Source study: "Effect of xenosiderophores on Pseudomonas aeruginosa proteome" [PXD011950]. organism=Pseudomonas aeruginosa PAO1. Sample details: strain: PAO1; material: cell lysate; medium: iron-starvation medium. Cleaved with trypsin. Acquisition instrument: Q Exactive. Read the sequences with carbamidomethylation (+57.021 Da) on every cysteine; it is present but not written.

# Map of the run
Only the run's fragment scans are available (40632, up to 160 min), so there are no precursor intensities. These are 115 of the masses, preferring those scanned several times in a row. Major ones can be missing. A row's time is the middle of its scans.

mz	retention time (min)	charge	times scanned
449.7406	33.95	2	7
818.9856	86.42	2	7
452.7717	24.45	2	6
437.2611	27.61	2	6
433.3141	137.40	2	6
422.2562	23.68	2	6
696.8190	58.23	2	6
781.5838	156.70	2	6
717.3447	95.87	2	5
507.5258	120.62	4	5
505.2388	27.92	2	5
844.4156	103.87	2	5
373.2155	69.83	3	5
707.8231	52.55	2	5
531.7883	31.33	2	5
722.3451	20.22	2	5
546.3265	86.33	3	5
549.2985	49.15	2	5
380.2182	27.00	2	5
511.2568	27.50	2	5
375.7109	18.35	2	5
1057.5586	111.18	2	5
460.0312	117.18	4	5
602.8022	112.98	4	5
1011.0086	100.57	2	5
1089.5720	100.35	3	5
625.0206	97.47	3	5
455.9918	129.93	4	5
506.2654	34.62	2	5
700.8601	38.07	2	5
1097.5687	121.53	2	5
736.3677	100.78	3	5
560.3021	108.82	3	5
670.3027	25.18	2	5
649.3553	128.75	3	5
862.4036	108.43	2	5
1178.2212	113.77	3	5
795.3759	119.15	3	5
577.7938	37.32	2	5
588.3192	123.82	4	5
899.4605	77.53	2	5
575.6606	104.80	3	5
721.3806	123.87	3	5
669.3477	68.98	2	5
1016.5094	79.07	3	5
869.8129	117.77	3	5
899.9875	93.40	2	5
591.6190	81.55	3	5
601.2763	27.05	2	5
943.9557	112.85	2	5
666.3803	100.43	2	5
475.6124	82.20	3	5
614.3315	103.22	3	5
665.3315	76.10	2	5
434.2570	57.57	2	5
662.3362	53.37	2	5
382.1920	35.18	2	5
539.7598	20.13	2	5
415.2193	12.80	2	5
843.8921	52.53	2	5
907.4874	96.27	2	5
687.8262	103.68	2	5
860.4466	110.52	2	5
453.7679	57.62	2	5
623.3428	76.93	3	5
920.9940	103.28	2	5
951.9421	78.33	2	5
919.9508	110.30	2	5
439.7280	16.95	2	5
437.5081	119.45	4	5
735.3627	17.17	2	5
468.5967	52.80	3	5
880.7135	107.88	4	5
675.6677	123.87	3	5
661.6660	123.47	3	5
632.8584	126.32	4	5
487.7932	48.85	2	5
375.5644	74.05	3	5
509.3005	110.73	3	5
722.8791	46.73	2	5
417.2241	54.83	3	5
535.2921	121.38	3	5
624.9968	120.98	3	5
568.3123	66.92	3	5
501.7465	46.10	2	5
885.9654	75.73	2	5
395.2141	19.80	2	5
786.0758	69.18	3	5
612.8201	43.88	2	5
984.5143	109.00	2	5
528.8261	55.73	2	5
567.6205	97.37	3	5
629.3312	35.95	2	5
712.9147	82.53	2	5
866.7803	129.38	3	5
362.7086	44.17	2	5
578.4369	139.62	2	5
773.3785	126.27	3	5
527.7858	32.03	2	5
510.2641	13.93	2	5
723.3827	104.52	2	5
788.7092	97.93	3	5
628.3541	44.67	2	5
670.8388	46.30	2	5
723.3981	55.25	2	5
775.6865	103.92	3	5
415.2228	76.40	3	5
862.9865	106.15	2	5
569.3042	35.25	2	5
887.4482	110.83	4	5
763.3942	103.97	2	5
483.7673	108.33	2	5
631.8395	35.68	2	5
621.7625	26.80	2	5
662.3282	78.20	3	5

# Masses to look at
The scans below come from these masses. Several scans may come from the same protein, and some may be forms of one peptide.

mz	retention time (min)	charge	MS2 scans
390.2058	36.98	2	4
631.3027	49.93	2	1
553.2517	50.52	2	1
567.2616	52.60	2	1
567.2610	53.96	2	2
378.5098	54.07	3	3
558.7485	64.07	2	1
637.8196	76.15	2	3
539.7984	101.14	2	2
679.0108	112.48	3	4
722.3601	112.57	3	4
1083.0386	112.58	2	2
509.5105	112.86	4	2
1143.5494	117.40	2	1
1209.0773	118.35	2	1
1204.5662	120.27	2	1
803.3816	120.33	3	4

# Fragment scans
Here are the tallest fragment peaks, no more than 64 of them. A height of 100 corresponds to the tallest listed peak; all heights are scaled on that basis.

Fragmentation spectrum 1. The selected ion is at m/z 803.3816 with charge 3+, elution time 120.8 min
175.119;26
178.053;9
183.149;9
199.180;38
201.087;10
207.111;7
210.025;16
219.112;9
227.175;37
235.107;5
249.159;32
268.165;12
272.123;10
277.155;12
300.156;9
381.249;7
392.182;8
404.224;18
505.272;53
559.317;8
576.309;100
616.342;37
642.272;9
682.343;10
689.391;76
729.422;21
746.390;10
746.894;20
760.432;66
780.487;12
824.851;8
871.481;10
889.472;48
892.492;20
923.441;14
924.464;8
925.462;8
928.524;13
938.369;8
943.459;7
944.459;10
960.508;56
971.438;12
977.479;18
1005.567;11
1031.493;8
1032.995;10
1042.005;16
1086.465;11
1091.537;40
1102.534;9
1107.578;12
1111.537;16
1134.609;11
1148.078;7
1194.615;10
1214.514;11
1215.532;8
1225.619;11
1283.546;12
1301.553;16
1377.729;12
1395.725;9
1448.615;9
Interpreted peaks:
| m/z | ion |
|---|---|
| 175.12 | y1 +R |
| 404.22 | y4 +SAA |
| 505.27 | y5 +T |
| 576.31 | y6 +A |
| 689.39 | y7 +L |
| 760.43 | y8 +A |
| 889.47 | y9 +E |
| 960.51 | y10 +A |
| 1107.58 | y11 +F |
| 1194.62 | y12 +S |
| 277.16 | b2 +YL |
| 392.18 | b3 +D |
| 971.44 | b8 |
| 1086.47 | b9 +D |
| 1214.51 | b10 +Q |
| 1301.55 | b11 +S |
| 1448.62 | b12 +F |
| 824.85 | b14²⁺ +AE |
| 1283.55 | b11-H2O |
| 642.27 | b11-H2O²⁺ |
| 249.16 | a2 |
| 201.09 | int. AE |
| 207.11 | int. SF-CO |
| 219.11 | int. FA |
| 235.11 | int. SF |
| 272.12 | int. AEA |
| 300.16 | int. LDA |
Candidates: {"YLDAGHWQDQSFAEALATSAAR": "99%"}

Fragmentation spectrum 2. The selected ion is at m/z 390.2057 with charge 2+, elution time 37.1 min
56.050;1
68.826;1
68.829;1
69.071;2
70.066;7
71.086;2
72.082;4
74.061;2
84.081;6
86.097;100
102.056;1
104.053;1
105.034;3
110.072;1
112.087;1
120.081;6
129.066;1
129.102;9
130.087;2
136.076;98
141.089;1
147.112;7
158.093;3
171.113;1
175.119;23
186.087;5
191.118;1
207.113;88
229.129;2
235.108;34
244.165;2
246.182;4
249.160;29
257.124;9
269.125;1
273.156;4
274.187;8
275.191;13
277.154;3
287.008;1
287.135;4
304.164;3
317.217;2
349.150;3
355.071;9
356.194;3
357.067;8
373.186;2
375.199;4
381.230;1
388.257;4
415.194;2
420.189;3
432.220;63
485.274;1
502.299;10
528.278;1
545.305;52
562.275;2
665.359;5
Interpreted peaks:
| m/z | ion |
|---|---|
| 175.12 | y1 +R |
| 304.16 | y2 +E |
| 375.20 | y3 +A |
| 432.22 | y4 +G |
| 545.31 | y5 +I |
| 273.16 | y5²⁺ |
| 235.11 | b2 +AY |
| 158.09 | y1-NH3 |
| 287.14 | y2-NH3 |
| 415.19 | y4-NH3 |
| 528.28 | y5-NH3 |
| 207.11 | a2 |
| 129.07 | int. GA |
| 171.11 | int. IG |
| 249.16 | int. YI-CO |
| 277.15 | int. YI |
| 86.10 | Imm-L/I |
| 102.06 | Imm-E |
| 112.09 | Imm-R-NH3 |
| 136.08 | Imm-Y |
Candidates: {"AYIGAER": "98%"}

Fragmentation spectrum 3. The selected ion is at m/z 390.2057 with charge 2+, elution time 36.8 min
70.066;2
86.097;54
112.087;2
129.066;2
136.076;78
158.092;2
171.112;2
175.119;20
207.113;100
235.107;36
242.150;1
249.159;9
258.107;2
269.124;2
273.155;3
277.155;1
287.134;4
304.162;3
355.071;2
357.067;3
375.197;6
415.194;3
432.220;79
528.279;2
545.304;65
Same precursor as scan 2 and at about the same time. Recurring here: that scan's b2, y1, y2, y3, y4, y5 and y5²⁺.
Interpreted peaks:
| m/z | ion |
|---|---|
| 175.12 | y1 +R |
| 304.16 | y2 +E |
| 375.20 | y3 +A |
| 432.22 | y4 +G |
| 545.30 | y5 +I |
| 273.16 | y5²⁺ |
| 235.11 | b2 +AY |
| 158.09 | y1-NH3 |
| 287.13 | y2-NH3 |
| 415.19 | y4-NH3 |
| 528.28 | y5-NH3 |
| 207.11 | a2 |
| 129.07 | int. GA |
| 171.11 | int. IG |
| 242.15 | int. IGA |
| 249.16 | int. YI-CO |
| 258.11 | int. GAE |
| 277.16 | int. YI |
| 86.10 | Imm-L/I |
| 112.09 | Imm-R-NH3 |
| 136.08 | Imm-Y |
Candidates: {"AYIGAER": "99%"}

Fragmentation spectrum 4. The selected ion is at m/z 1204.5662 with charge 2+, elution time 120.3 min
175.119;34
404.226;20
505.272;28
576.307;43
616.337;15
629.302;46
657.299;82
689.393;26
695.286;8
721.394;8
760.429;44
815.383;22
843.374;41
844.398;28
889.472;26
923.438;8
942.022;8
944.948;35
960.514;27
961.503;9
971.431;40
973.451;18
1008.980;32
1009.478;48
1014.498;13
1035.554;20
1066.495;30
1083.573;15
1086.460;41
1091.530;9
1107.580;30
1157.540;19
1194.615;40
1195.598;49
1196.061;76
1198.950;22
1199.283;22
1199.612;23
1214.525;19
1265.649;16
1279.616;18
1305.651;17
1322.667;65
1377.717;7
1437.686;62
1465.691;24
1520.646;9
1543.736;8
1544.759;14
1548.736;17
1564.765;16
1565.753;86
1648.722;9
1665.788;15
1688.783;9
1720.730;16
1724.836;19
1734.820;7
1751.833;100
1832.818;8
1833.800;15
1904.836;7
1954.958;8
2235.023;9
Same neutral mass as scan 1, at another charge. Shared peaks include scan 1's y5, y6, y7, y8, y9, y10, y11 and y12.
Interpreted peaks:
| m/z | ion |
|---|---|
| 175.12 | y1 +R |
| 404.23 | y4 +SAA |
| 505.27 | y5 +T |
| 576.31 | y6 +A |
| 689.39 | y7 +L |
| 760.43 | y8 +A |
| 889.47 | y9 +E |
| 960.51 | y10 +A |
| 1107.58 | y11 +F |
| 1194.62 | y12 +S |
| 1322.67 | y13 +Q |
| 1437.69 | y14 +D |
| 1565.75 | y15 +Q |
| 1751.83 | y16 +W |
| 944.95 | y17²⁺ +H |
| 973.45 | y18²⁺ +G |
| 1008.98 | y19²⁺ +A |
| 1066.50 | y20²⁺ +D |
| 657.30 | b6 |
| 843.37 | b7 +W |
| 971.43 | b8 +Q |
| 1086.46 | b9 +D |
| 1214.53 | b10 +Q |
| 1648.72 | b14 |
| 1832.82 | b16 +AL |
| 1305.65 | y13-NH3 |
| 1548.74 | y15-NH3 |
| 1734.82 | y16-NH3 |
| 629.30 | a6 |
| 815.38 | a7 |
| 1196.06 | prec-NH3²⁺ |
| 1009.48 | y19²⁺ M+1 |
Candidates: {"YLDAGHWQDQSFAEALATSAAR": "99%"}

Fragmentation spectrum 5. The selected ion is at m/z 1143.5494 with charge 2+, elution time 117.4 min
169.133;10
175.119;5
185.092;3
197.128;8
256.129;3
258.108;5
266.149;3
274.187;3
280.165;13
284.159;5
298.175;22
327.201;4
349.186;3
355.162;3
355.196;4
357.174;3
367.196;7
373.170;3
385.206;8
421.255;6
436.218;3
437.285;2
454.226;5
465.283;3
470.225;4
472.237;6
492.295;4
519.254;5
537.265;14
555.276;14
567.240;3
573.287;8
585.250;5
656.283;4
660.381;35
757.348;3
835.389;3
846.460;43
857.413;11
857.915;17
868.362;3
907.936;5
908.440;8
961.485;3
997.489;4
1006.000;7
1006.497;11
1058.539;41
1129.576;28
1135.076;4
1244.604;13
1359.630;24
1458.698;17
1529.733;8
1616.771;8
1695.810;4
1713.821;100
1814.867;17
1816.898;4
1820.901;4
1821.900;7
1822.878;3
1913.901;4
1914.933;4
Interpreted peaks:
| m/z | ion |
|---|---|
| 175.12 | y1 +R |
| 274.19 | y2 +V |
| 421.26 | y3 +F |
| 492.30 | y4 +A |
| 660.38 | y6 +PA |
| 846.46 | y7 +W |
| 961.49 | y8 +D |
| 1058.54 | y9 +P |
| 1129.58 | y10 +A |
| 1244.60 | y11 +D |
| 1359.63 | y12 +D |
| 1458.70 | y13 +V |
| 1529.73 | y14 +A |
| 1616.77 | y15 +S |
| 1713.82 | y16 +P |
| 857.41 | y16²⁺ |
| 1814.87 | y17 +T |
| 907.94 | y17²⁺ |
| 1006.00 | y19²⁺ +PV |
| 373.17 | b4 |
| 472.24 | b5 +V |
| 573.29 | b6 +T |
| 1695.81 | y16-H2O |
| 997.49 | y19-NH3²⁺ |
| 258.11 | b3-H2O |
| 355.16 | b4-H2O |
| 454.23 | b5-H2O |
| 555.28 | b6-H2O |
| 169.13 | int. PV-CO |
| 185.09 | int. SP |
| 197.13 | int. PV |
| 256.13 | int. PSA |
| 266.15 | int. SPV-H2O |
| 280.17 | int. PVT-H2O |
| 284.16 | int. SPV |
| 298.18 | int. PVT |
| 355.20 | int. PSAV |
| 357.17 | int. TPSA |
| 385.21 | int. SPVT |
| 470.23 | int. PSAVD |
| 585.25 | int. PSAVDD |
| 857.92 | y16²⁺ M+1 |
| 908.44 | y17²⁺ M+1 |
| 1006.50 | y19²⁺ M+1 |
Candidates: {"TSSPVTPSAVDDAPDWPAAFVR": "90%"}

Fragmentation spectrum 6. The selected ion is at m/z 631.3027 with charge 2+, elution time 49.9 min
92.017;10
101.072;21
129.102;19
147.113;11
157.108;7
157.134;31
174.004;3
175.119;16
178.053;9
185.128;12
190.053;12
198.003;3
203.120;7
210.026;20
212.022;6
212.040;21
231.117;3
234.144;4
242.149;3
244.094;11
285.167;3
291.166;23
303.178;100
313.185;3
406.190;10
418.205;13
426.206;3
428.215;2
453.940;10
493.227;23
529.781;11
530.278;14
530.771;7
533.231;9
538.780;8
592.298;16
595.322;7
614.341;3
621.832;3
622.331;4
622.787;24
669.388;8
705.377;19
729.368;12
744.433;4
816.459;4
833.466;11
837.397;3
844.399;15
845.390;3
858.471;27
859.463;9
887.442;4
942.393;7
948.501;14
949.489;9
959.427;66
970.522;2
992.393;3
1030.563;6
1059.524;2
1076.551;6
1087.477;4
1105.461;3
Interpreted peaks:
| m/z | ion |
|---|---|
| 175.12 | y1 +R |
| 303.18 | y2 +Q |
| 418.21 | y3 +D |
| 533.23 | y4 +D |
| 992.39 | y8 |
| 614.34 | b5 |
| 729.37 | b6 +D |
| 844.40 | b7 +D |
| 959.43 | b8 +D |
| 1087.48 | b9 +Q |
| 157.11 | y1-H2O |
| 285.17 | y2-H2O |
| 942.39 | b8-NH3 |
| 622.79 | prec-NH3²⁺ |
| 101.07 | Imm-Q |
Candidates: {"RIALCDDDQR": "99%"}

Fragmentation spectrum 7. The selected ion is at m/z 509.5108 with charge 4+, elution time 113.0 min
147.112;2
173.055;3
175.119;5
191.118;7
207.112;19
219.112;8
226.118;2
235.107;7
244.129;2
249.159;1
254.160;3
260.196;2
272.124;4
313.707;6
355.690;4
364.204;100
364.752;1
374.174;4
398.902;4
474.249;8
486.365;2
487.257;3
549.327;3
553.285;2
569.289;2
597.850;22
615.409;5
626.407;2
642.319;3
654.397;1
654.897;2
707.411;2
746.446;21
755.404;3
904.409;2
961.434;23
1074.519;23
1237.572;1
Interpreted peaks:
| m/z | ion |
|---|---|
| 175.12 | y1 +R |
| 474.25 | y4 +PMA |
| 364.20 | y6²⁺ +PR |
| 235.11 | b2 +AY |
| 355.69 | y6-NH3²⁺ |
| 207.11 | a2 |
| 173.06 | int. DG |
| 254.16 | int. PR |
Candidates: {"AYIGAERIDGFDPRPMAR": "60%", "something else": "40%"}

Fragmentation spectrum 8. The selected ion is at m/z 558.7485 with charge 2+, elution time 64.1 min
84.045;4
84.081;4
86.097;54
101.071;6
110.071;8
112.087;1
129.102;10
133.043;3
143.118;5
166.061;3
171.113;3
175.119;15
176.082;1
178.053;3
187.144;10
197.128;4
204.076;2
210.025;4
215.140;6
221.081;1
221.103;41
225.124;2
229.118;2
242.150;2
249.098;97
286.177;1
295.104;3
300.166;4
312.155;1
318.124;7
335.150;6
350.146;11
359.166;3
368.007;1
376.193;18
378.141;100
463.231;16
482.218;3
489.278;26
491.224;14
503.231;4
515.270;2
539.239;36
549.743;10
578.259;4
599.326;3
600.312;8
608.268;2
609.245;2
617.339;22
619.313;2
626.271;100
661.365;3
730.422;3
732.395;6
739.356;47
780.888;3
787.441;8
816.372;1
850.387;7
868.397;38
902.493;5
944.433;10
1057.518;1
Interpreted peaks:
| m/z | ion |
|---|---|
| 175.12 | y1 +R |
| 335.15 | y2 +C |
| 482.22 | y3 +F |
| 539.24 | y4 +G |
| 626.27 | y5 +S |
| 739.36 | y6 +I |
| 868.40 | y7 +E |
| 503.23 | y8²⁺ +H |
| 249.10 | b2 +(-17.03)-QH |
| 378.14 | b3 +E |
| 491.22 | b4 +I |
| 578.26 | b5 +S |
| 318.12 | y2-NH3 |
| 609.25 | y5-NH3 |
| 850.39 | y7-H2O |
| 84.05 | a1 |
| 221.10 | a2 |
| 350.15 | a3 |
| 463.23 | a4 |
| 549.74 | prec-H2O²⁺ |
| 86.10 | Imm-L/I |
| 101.07 | Imm-Q |
| 110.07 | Imm-H |
| 112.09 | Imm-R-NH3 |
| 133.04 | Imm-C(cam) |
Candidates: {"(-17.03)-QHEISGFCR": "99%"}

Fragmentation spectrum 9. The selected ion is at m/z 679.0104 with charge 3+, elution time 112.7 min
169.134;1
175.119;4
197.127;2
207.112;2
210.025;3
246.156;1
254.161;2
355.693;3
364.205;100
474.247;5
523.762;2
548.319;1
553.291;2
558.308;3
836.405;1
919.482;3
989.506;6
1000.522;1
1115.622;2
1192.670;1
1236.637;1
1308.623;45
Interpreted peaks:
| m/z | ion |
|---|---|
| 175.12 | y1 +R |
| 246.16 | y2 +A |
| 474.25 | y4 +PM |
| 364.21 | y6²⁺ +PR |
| 989.51 | b9 |
| 523.76 | b10²⁺ +G |
| 1308.62 | b12 +FD |
| 355.69 | y6-NH3²⁺ |
| 207.11 | a2 |
| 254.16 | int. PR |
| 553.29 | int. PRPMA |
Candidates: {"AYIGAERIDGFDPRPMAR": "90%"}

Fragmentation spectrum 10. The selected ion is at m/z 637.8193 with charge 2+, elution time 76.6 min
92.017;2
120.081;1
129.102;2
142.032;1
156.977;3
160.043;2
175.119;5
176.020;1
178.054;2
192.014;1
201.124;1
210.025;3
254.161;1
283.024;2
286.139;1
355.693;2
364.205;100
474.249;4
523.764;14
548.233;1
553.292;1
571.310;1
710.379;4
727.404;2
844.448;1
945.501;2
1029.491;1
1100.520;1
Against scan 9, the neutral mass is about 760.39 Da lighter. Shared peaks include scan 9's y1, y4 and y6²⁺. Moved by the same mass: scan 9's b12 to 548.23 (b5 here).
Interpreted peaks:
| m/z | ion |
|---|---|
| 175.12 | y1 +R |
| 474.25 | y4 +PMA |
| 727.40 | y6 +PR |
| 364.21 | y6²⁺ |
| 523.76 | y9²⁺ +GFD |
| 286.14 | b3 +IDG |
| 548.23 | b5 +FD |
| 1029.49 | b9 |
| 1100.52 | b10 +A |
| 710.38 | y6-NH3 |
| 355.69 | y6-NH3²⁺ |
| 201.12 | a2 |
| 254.16 | int. PR |
| 553.29 | int. PRPMA |
| 120.08 | Imm-F |
Candidates: {"IDGFDPRPMAR": "99%"}

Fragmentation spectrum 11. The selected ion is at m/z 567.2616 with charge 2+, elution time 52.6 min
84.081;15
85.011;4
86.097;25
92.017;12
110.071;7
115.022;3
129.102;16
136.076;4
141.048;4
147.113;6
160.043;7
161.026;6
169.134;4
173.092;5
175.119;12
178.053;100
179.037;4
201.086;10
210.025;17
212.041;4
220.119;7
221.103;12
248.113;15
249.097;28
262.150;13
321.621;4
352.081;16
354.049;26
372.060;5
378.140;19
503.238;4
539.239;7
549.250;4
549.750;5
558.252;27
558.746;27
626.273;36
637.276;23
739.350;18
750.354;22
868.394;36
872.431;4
Against scan 8, the neutral mass is about 17.03 Da heavier. The peaks in common include scan 8's y1, y4, y5, y6, y7 and y8²⁺.
Interpreted peaks:
| m/z | ion |
|---|---|
| 175.12 | y1 +R |
| 539.24 | y4 +GFC |
| 626.27 | y5 +S |
| 739.35 | y6 +I |
| 868.39 | y7 +E |
| 503.24 | y8²⁺ +H |
| 248.11 | b2-H2O |
| 249.10 | b2-NH3 |
| 378.14 | b3-NH3 |
| 558.25 | prec-H2O²⁺ |
| 558.75 | prec-NH3²⁺ |
| 86.10 | Imm-L/I |
| 110.07 | Imm-H |
Candidates: {"QHEISGFCR": "99%"}

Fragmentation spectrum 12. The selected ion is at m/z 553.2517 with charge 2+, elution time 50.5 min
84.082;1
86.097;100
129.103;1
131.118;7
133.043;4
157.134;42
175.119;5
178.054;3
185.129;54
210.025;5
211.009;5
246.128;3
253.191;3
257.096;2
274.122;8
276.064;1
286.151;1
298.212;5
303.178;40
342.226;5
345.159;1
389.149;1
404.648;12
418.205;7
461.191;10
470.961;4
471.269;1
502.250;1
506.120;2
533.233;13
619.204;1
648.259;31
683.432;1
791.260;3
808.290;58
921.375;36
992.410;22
Compared with scan 6, this peptide measures about 156.10 Da lighter. Shared peaks include that scan's y1, y2, y3, y4 and y8.
Interpreted peaks:
| m/z | ion |
|---|---|
| 175.12 | y1 +R |
| 303.18 | y2 +Q |
| 418.21 | y3 +D |
| 533.23 | y4 +D |
| 648.26 | y5 +D |
| 808.29 | y6 +C |
| 404.65 | y6²⁺ |
| 921.38 | y7 +L |
| 461.19 | y7²⁺ |
| 992.41 | y8 +A |
| 185.13 | b2 +IA |
| 298.21 | b3 +L |
| 286.15 | y2-NH3 |
| 791.26 | y6-NH3 |
| 157.13 | a2 |
| 246.13 | int. LC-CO |
| 274.12 | int. LC |
| 276.06 | int. CD |
| 345.16 | int. ALC |
| 389.15 | int. LCD |
| 506.12 | int. CDDD |
| 86.10 | Imm-L/I |
| 133.04 | Imm-C(cam) |
Candidates: {"IALCDDDQR": "99%"}

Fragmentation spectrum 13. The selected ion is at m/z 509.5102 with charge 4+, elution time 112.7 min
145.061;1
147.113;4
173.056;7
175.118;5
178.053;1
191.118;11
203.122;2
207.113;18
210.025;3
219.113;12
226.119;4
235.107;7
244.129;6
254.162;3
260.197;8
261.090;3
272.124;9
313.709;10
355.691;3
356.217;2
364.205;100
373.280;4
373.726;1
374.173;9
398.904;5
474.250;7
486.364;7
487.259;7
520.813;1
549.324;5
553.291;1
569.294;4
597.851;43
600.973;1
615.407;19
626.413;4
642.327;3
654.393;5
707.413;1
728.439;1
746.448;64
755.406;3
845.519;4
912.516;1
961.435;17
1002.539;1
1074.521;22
Same neutral mass as scan 9, at another charge and at about the same time. Recurring here: that scan's y1, y4 and y6²⁺.
Interpreted peaks:
| m/z | ion |
|---|---|
| 175.12 | y1 +R |
| 474.25 | y4 +PMA |
| 364.21 | y6²⁺ +PR |
| 600.97 | y16³⁺ |
| 235.11 | b2 +AY |
| 355.69 | y6-NH3²⁺ |
| 207.11 | a2 |
| 553.29 | int. PRPMA |
Candidates: {"AYIGAERIDGFDPRPMAR": "60%", "something else": "40%"}

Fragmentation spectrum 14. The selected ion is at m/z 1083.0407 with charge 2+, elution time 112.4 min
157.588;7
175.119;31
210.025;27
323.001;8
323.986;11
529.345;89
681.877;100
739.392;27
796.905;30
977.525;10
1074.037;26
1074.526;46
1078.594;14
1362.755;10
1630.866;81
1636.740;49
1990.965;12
Interpreted peaks:
| m/z | ion |
|---|---|
| 175.12 | y1 +R |
| 529.35 | y4 +LLQ |
| 1078.59 | y9 |
| 1362.76 | y11 +QR |
| 681.88 | y11²⁺ |
| 739.39 | y12²⁺ +D |
| 796.91 | y13²⁺ +D |
| 1636.74 | b14 |
| 1990.97 | b17 +LLQ |
| 1074.04 | prec-H2O²⁺ |
| 1074.53 | prec-NH3²⁺ |
Candidates: {"IALCDDDQRLSYADLLQR": "90%"}

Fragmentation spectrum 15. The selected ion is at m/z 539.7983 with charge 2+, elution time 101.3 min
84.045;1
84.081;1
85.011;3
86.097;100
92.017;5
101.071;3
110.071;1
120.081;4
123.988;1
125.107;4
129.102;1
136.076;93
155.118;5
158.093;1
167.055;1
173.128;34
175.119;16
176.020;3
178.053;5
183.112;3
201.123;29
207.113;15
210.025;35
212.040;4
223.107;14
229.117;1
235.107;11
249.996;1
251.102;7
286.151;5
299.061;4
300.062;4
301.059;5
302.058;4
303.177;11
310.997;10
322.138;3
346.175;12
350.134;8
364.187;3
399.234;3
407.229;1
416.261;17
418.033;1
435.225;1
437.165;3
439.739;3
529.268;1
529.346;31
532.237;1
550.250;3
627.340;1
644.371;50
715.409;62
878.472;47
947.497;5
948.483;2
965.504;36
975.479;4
Compared with scan 14, the neutral mass is about 1086.48 Da lighter. Shared peaks include that scan's y1 and y4. Shifted by that mass: scan 14's b14 to 550.25 (b5 here).
Interpreted peaks:
| m/z | ion |
|---|---|
| 175.12 | y1 +R |
| 303.18 | y2 +Q |
| 416.26 | y3 +L |
| 529.35 | y4 +L |
| 644.37 | y5 +D |
| 715.41 | y6 +A |
| 878.47 | y7 +Y |
| 439.74 | y7²⁺ |
| 965.50 | y8 +S |
| 201.12 | b2 +LS |
| 364.19 | b3 +Y |
| 435.23 | b4 +A |
| 550.25 | b5 +D |
| 158.09 | y1-NH3 |
| 286.15 | y2-NH3 |
| 399.23 | y3-NH3 |
| 627.34 | y5-NH3 |
| 947.50 | y8-H2O |
| 948.48 | y8-NH3 |
| 183.11 | b2-H2O |
| 346.18 | b3-H2O |
| 532.24 | b5-H2O |
| 173.13 | a2 |
| 407.23 | a4 |
| 207.11 | int. YA-CO |
| 223.11 | int. SY-CO |
| 229.12 | int. DL |
| 235.11 | int. YA |
| 251.10 | int. SY |
| 322.14 | int. SYA |
| 350.13 | int. YAD |
| 437.17 | int. SYAD |
| 84.05 | Imm-Q-NH3 |
| 86.10 | Imm-L/I |
| 101.07 | Imm-Q |
| 136.08 | Imm-Y |
Candidates: {"LSYADLLQR": "99%"}

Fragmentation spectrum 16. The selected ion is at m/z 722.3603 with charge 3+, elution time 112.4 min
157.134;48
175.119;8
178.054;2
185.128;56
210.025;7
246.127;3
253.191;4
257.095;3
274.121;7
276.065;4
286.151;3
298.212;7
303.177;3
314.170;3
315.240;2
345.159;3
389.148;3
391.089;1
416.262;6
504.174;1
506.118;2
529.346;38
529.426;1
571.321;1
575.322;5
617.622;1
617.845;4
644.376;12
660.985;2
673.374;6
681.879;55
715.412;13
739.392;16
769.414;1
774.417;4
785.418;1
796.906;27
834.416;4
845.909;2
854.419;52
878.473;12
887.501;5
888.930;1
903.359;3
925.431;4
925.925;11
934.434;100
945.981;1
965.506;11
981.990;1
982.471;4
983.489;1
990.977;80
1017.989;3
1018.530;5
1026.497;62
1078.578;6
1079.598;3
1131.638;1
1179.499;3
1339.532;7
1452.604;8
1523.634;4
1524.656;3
Same neutral mass as scan 14, at another charge and at about the same time. The peaks in common include that scan's y1, y4, y11²⁺, y12²⁺ and y13²⁺.
Interpreted peaks:
| m/z | ion |
|---|---|
| 175.12 | y1 +R |
| 303.18 | y2 +Q |
| 416.26 | y3 +L |
| 529.35 | y4 +L |
| 644.38 | y5 +D |
| 715.41 | y6 +A |
| 878.47 | y7 +Y |
| 965.51 | y8 +S |
| 617.85 | y10²⁺ +RL |
| 681.88 | y11²⁺ +Q |
| 739.39 | y12²⁺ +D |
| 796.91 | y13²⁺ +D |
| 854.42 | y14²⁺ +D |
| 934.43 | y15²⁺ +C |
| 990.98 | y16²⁺ +L |
| 660.99 | y16³⁺ |
| 1026.50 | y17²⁺ +A |
| 185.13 | b2 +IA |
| 298.21 | b3 +L |
| 286.15 | y2-NH3 |
| 845.91 | y14-NH3²⁺ |
| 925.43 | y15-H2O²⁺ |
| 925.93 | y15-NH3²⁺ |
| 982.47 | y16-NH3²⁺ |
| 1017.99 | y17-NH3²⁺ |
| 157.13 | a2 |
| 246.13 | int. LC-CO |
| 274.12 | int. LC |
| 276.07 | int. CD |
| 345.16 | int. ALC |
| 389.15 | int. LCD |
| 391.09 | int. CDD |
| 504.17 | int. LCDD |
| 506.12 | int. CDDD |
Candidates: {"IALCDDDQRLSYADLLQR": "99%"}

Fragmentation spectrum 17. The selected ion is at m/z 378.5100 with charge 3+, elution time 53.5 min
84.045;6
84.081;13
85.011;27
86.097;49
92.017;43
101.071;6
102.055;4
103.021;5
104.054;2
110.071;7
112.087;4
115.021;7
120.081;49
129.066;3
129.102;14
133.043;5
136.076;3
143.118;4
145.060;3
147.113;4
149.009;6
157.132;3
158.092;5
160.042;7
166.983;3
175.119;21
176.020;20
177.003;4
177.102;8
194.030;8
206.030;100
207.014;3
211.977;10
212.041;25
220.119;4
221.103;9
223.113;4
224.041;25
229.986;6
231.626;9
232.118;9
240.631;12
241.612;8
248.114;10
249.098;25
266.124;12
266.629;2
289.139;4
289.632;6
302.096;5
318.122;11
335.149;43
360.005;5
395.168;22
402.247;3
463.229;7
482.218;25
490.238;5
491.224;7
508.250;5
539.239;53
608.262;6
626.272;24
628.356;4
The same neutral mass as scan 11, in a different charge state. The peaks in common include scan 11's y1, y4 and y5.
Interpreted peaks:
| m/z | ion |
|---|---|
| 175.12 | y1 +R |
| 335.15 | y2 +C |
| 482.22 | y3 +F |
| 241.61 | y3²⁺ |
| 539.24 | y4 +G |
| 626.27 | y5 +S |
| 266.12 | b2 +QH |
| 395.17 | b3 +E |
| 508.25 | b4 +I |
| 158.09 | y1-NH3 |
| 318.12 | y2-NH3 |
| 608.26 | y5-H2O |
| 248.11 | b2-H2O |
| 249.10 | b2-NH3 |
| 490.24 | b4-H2O |
| 491.22 | b4-NH3 |
| 289.14 | b5-H2O²⁺ |
| 289.63 | b5-NH3²⁺ |
| 101.07 | a1 |
| 145.06 | int. SG |
| 84.05 | Imm-E-H2O |
| 86.10 | Imm-L/I |
| 102.06 | Imm-E |
| 110.07 | Imm-H |
| 112.09 | Imm-R-NH3 |
| 120.08 | Imm-F |
| 133.04 | Imm-C(cam) |
Candidates: {"QHEISGFCR": "99%"}

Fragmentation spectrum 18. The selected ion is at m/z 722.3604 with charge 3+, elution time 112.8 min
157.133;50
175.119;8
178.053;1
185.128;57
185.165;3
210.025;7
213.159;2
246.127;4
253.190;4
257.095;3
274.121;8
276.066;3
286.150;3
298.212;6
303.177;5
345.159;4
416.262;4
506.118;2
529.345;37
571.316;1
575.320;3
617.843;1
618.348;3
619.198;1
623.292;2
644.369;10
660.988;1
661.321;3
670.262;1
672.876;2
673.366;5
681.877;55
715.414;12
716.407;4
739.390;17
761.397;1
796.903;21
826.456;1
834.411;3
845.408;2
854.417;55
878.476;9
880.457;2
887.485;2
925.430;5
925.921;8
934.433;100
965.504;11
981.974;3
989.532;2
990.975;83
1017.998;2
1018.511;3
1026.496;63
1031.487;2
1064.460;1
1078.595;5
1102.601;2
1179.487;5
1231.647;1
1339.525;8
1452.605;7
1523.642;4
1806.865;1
The same precursor as scan 16 and at about the same time. Recurring here: that scan's y11²⁺, y12²⁺, y13²⁺, y14²⁺, y15²⁺, y16²⁺, y16³⁺ and y17²⁺.
Interpreted peaks:
| m/z | ion |
|---|---|
| 175.12 | y1 +R |
| 303.18 | y2 +Q |
| 416.26 | y3 +L |
| 529.35 | y4 +L |
| 644.37 | y5 +D |
| 715.41 | y6 +A |
| 878.48 | y7 +Y |
| 965.50 | y8 +S |
| 1078.60 | y9 +L |
| 617.84 | y10²⁺ +R |
| 681.88 | y11²⁺ +Q |
| 739.39 | y12²⁺ +D |
| 796.90 | y13²⁺ +D |
| 854.42 | y14²⁺ +D |
| 934.43 | y15²⁺ +C |
| 623.29 | y15³⁺ |
| 990.98 | y16²⁺ +L |
| 660.99 | y16³⁺ |
| 1026.50 | y17²⁺ +A |
| 185.13 | b2 +IA |
| 298.21 | b3 +L |
| 286.15 | y2-NH3 |
| 672.88 | y11-H2O²⁺ |
| 673.37 | y11-NH3²⁺ |
| 845.41 | y14-H2O²⁺ |
| 925.43 | y15-H2O²⁺ |
| 925.92 | y15-NH3²⁺ |
| 981.97 | y16-H2O²⁺ |
| 157.13 | a2 |
| 246.13 | int. LC-CO |
| 274.12 | int. LC |
| 276.07 | int. CD |
| 345.16 | int. ALC |
| 506.12 | int. CDDD |
Candidates: {"IALCDDDQRLSYADLLQR": "99%"}

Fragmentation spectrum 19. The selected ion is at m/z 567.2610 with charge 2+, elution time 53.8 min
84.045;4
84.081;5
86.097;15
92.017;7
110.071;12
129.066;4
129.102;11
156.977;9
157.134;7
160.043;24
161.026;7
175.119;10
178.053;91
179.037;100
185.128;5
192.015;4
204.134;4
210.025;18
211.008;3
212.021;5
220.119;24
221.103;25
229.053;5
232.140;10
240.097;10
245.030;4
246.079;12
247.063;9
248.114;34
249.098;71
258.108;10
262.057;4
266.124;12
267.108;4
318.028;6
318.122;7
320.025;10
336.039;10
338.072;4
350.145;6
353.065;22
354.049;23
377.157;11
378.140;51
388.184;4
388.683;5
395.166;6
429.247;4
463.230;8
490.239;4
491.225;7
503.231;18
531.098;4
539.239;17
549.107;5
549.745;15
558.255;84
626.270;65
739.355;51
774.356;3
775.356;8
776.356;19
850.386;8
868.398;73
The same neutral mass as scan 17, at another charge and at about the same time. Shared peaks include scan 17's b2, b3, y1, y4 and y5.
Interpreted peaks:
| m/z | ion |
|---|---|
| 175.12 | y1 +R |
| 539.24 | y4 +GFC |
| 626.27 | y5 +S |
| 739.36 | y6 +I |
| 868.40 | y7 +E |
| 503.23 | y8²⁺ +H |
| 266.12 | b2 +QH |
| 395.17 | b3 +E |
| 318.12 | y2-NH3 |
| 850.39 | y7-H2O |
| 248.11 | b2-H2O |
| 249.10 | b2-NH3 |
| 377.16 | b3-H2O |
| 378.14 | b3-NH3 |
| 490.24 | b4-H2O |
| 491.23 | b4-NH3 |
| 558.26 | prec-H2O²⁺ |
| 267.11 | int. HE |
| 84.05 | Imm-E-H2O |
| 86.10 | Imm-L/I |
| 110.07 | Imm-H |
Candidates: {"QHEISGFCR": "99%"}

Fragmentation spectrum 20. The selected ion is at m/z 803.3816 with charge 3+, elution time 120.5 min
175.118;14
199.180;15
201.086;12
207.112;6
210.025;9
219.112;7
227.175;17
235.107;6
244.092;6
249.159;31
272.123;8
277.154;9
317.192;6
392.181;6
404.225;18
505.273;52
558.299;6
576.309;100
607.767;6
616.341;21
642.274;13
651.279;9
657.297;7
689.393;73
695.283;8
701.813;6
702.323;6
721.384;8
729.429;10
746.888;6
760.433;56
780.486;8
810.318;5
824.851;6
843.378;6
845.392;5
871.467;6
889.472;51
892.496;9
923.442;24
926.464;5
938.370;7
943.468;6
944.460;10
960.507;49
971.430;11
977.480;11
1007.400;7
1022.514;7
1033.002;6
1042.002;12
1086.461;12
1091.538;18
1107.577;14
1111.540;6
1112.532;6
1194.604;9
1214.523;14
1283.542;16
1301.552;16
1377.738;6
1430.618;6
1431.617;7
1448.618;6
The same precursor as scan 1 and at about the same time. Recurring here: that scan's y5, y6, y7, y8, y9, y10, y11 and y12.
Interpreted peaks:
| m/z | ion |
|---|---|
| 175.12 | y1 +R |
| 317.19 | y3 +AA |
| 404.23 | y4 +S |
| 505.27 | y5 +T |
| 576.31 | y6 +A |
| 689.39 | y7 +L |
| 760.43 | y8 +A |
| 889.47 | y9 +E |
| 960.51 | y10 +A |
| 1107.58 | y11 +F |
| 1194.60 | y12 +S |
| 277.15 | b2 +YL |
| 392.18 | b3 +D |
| 657.30 | b6 +AGH |
| 843.38 | b7 +W |
| 971.43 | b8 +Q |
| 1086.46 | b9 +D |
| 1214.52 | b10 +Q |
| 607.77 | b10²⁺ |
| 1301.55 | b11 +S |
| 651.28 | b11²⁺ |
| 1448.62 | b12 +F |
| 824.85 | b14²⁺ +AE |
| 558.30 | y6-H2O |
| 871.47 | y9-H2O |
| 1283.54 | b11-H2O |
| 642.27 | b11-H2O²⁺ |
| 1430.62 | b12-H2O |
| 249.16 | a2 |
| 201.09 | int. AE |
| 207.11 | int. SF-CO |
| 219.11 | int. FA |
| 235.11 | int. SF |
| 244.09 | int. QD |
| 272.12 | int. AEA |
| 1431.62 | b12-H2O M+1 |
Candidates: {"YLDAGHWQDQSFAEALATSAAR": "99%"}

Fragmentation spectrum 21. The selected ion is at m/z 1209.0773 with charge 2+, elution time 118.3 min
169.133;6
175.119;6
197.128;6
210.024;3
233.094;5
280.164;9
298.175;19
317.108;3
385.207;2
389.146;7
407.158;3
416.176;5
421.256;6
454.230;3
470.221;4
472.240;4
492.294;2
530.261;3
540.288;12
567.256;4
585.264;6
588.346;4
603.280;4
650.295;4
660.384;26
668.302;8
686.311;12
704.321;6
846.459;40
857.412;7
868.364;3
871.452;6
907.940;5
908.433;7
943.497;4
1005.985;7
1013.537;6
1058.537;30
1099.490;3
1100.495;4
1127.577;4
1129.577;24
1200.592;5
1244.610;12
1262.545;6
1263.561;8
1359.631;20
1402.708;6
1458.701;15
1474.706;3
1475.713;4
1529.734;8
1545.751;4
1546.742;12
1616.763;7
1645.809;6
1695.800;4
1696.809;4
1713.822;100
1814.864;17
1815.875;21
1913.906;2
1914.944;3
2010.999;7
Relative to scan 5, this peptide measures about 131.06 Da heavier. Shared peaks include that scan's y13, y14, y15, y16, y16²⁺, y17, y17²⁺ and y19²⁺. Moved by the same mass: scan 5's b5 to 603.28 (b6 here).
Interpreted peaks:
| m/z | ion |
|---|---|
| 175.12 | y1 +R |
| 421.26 | y3 +FV |
| 492.29 | y4 +A |
| 660.38 | y6 +PA |
| 846.46 | y7 +W |
| 1129.58 | y10 +APD |
| 1244.61 | y11 +D |
| 1458.70 | y13 +VD |
| 1529.73 | y14 +A |
| 1616.76 | y15 +S |
| 1713.82 | y16 +P |
| 857.41 | y16²⁺ |
| 1814.86 | y17 +T |
| 907.94 | y17²⁺ |
| 2011.00 | y19 +PV |
| 1005.99 | y19²⁺ |
| 233.09 | b2 +MT |
| 407.16 | b4 +SS |
| 603.28 | b6 +PV |
| 704.32 | b7 +T |
| 1695.80 | y16-H2O |
| 1696.81 | y16-NH3 |
| 389.15 | b4-H2O |
| 585.26 | b6-H2O |
| 686.31 | b7-H2O |
| 169.13 | int. PV-CO |
| 197.13 | int. PV |
| 280.16 | int. PVT-H2O |
| 298.18 | int. PVT |
| 385.21 | int. SPVT |
| 470.22 | int. PSAVD |
| 567.26 | int. PDWPA |
| 1815.88 | y17 M+1 |
Candidates: {"MTSSPVTPSAVDDAPDWPAAFVR": "99%"}

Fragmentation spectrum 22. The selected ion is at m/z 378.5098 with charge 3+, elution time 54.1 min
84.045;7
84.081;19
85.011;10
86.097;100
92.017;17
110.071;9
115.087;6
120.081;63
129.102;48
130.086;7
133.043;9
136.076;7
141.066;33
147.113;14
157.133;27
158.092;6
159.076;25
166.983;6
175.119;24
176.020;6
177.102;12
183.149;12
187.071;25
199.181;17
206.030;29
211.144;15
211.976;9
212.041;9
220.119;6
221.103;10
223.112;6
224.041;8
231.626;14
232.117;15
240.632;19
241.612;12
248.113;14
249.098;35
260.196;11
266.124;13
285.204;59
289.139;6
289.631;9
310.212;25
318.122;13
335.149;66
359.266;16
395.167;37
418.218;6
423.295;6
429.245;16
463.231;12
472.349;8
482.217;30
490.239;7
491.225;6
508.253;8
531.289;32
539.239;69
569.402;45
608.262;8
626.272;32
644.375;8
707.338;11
Same neutral mass as scan 19, at another charge and at about the same time. Recurring here: scan 19's b2, b3, y1, y4 and y5.
Interpreted peaks:
| m/z | ion |
|---|---|
| 175.12 | y1 +R |
| 335.15 | y2 +C |
| 482.22 | y3 +F |
| 241.61 | y3²⁺ |
| 539.24 | y4 +G |
| 626.27 | y5 +S |
| 266.12 | b2 +QH |
| 395.17 | b3 +E |
| 508.25 | b4 +I |
| 158.09 | y1-NH3 |
| 318.12 | y2-NH3 |
| 608.26 | y5-H2O |
| 248.11 | b2-H2O |
| 249.10 | b2-NH3 |
| 490.24 | b4-H2O |
| 491.23 | b4-NH3 |
| 289.14 | b5-H2O²⁺ |
| 289.63 | b5-NH3²⁺ |
| 84.05 | Imm-E-H2O |
| 86.10 | Imm-L/I |
| 110.07 | Imm-H |
| 120.08 | Imm-F |
| 133.04 | Imm-C(cam) |
Candidates: {"QHEISGFCR": "99%"}

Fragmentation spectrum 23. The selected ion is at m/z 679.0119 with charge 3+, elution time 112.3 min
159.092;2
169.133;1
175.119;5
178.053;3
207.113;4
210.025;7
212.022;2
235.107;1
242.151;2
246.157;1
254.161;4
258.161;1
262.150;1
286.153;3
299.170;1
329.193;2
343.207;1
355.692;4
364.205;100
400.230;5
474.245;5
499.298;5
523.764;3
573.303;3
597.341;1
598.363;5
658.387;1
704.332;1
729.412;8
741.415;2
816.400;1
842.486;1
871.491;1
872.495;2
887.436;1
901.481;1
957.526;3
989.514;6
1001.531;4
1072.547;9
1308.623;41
The same precursor as scan 9 and at about the same time. Shared peaks include that scan's b9, b10²⁺, b12, y1, y2, y4 and y6²⁺.
Interpreted peaks:
| m/z | ion |
|---|---|
| 175.12 | y1 +R |
| 246.16 | y2 +A |
| 474.25 | y4 +PM |
| 364.21 | y6²⁺ +PR |
| 235.11 | b2 +AY |
| 989.51 | b9 |
| 523.76 | b10²⁺ +G |
| 1308.62 | b12 +FD |
| 355.69 | y6-NH3²⁺ |
| 207.11 | a2 |
| 242.15 | int. IGA |
| 254.16 | int. PR |
| 286.15 | int. ER |
Candidates: {"AYIGAERIDGFDPRPMAR": "90%"}

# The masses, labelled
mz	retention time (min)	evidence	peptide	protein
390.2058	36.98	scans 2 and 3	AYIGAER	pchD
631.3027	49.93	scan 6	RIALCDDDQR	pchD
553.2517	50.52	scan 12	IALCDDDQR	pchD
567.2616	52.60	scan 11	QHEISGFCR	pchD
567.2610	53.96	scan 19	QHEISGFCR	pchD
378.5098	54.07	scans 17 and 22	QHEISGFCR	pchD
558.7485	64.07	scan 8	(-17.03)-QHEISGFCR	pchD
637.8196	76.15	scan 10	IDGFDPRPMAR	pchD
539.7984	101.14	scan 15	LSYADLLQR	pchD
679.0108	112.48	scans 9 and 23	AYIGAERIDGFDPRPMAR	pchD
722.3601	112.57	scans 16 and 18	IALCDDDQRLSYADLLQR	pchD
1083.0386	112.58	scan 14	IALCDDDQRLSYADLLQR	pchD
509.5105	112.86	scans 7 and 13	AYIGAERIDGFDPRPMAR (uncertain)	pchD, if the peptide is right
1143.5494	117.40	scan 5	TSSPVTPSAVDDAPDWPAAFVR	pchD
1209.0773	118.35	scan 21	MTSSPVTPSAVDDAPDWPAAFVR	pchD
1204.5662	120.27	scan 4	YLDAGHWQDQSFAEALATSAAR	pchD
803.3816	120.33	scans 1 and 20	YLDAGHWQDQSFAEALATSAAR	pchD

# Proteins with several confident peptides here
- Scans 1, 2, 3, 4, 5, 6, 8, 9, 10, 11, 12, 14, 15, 16, 17, 18, 19, 20, 21, 22 and 23: 11 peptides of Pyochelin synthase PchD (pchD, Q9HWG3). These scans cover residues 1-23, 25-46, 50-68, 120-128 and 134-151 of its 547 residues. Scans 7 and 13 may belong here too.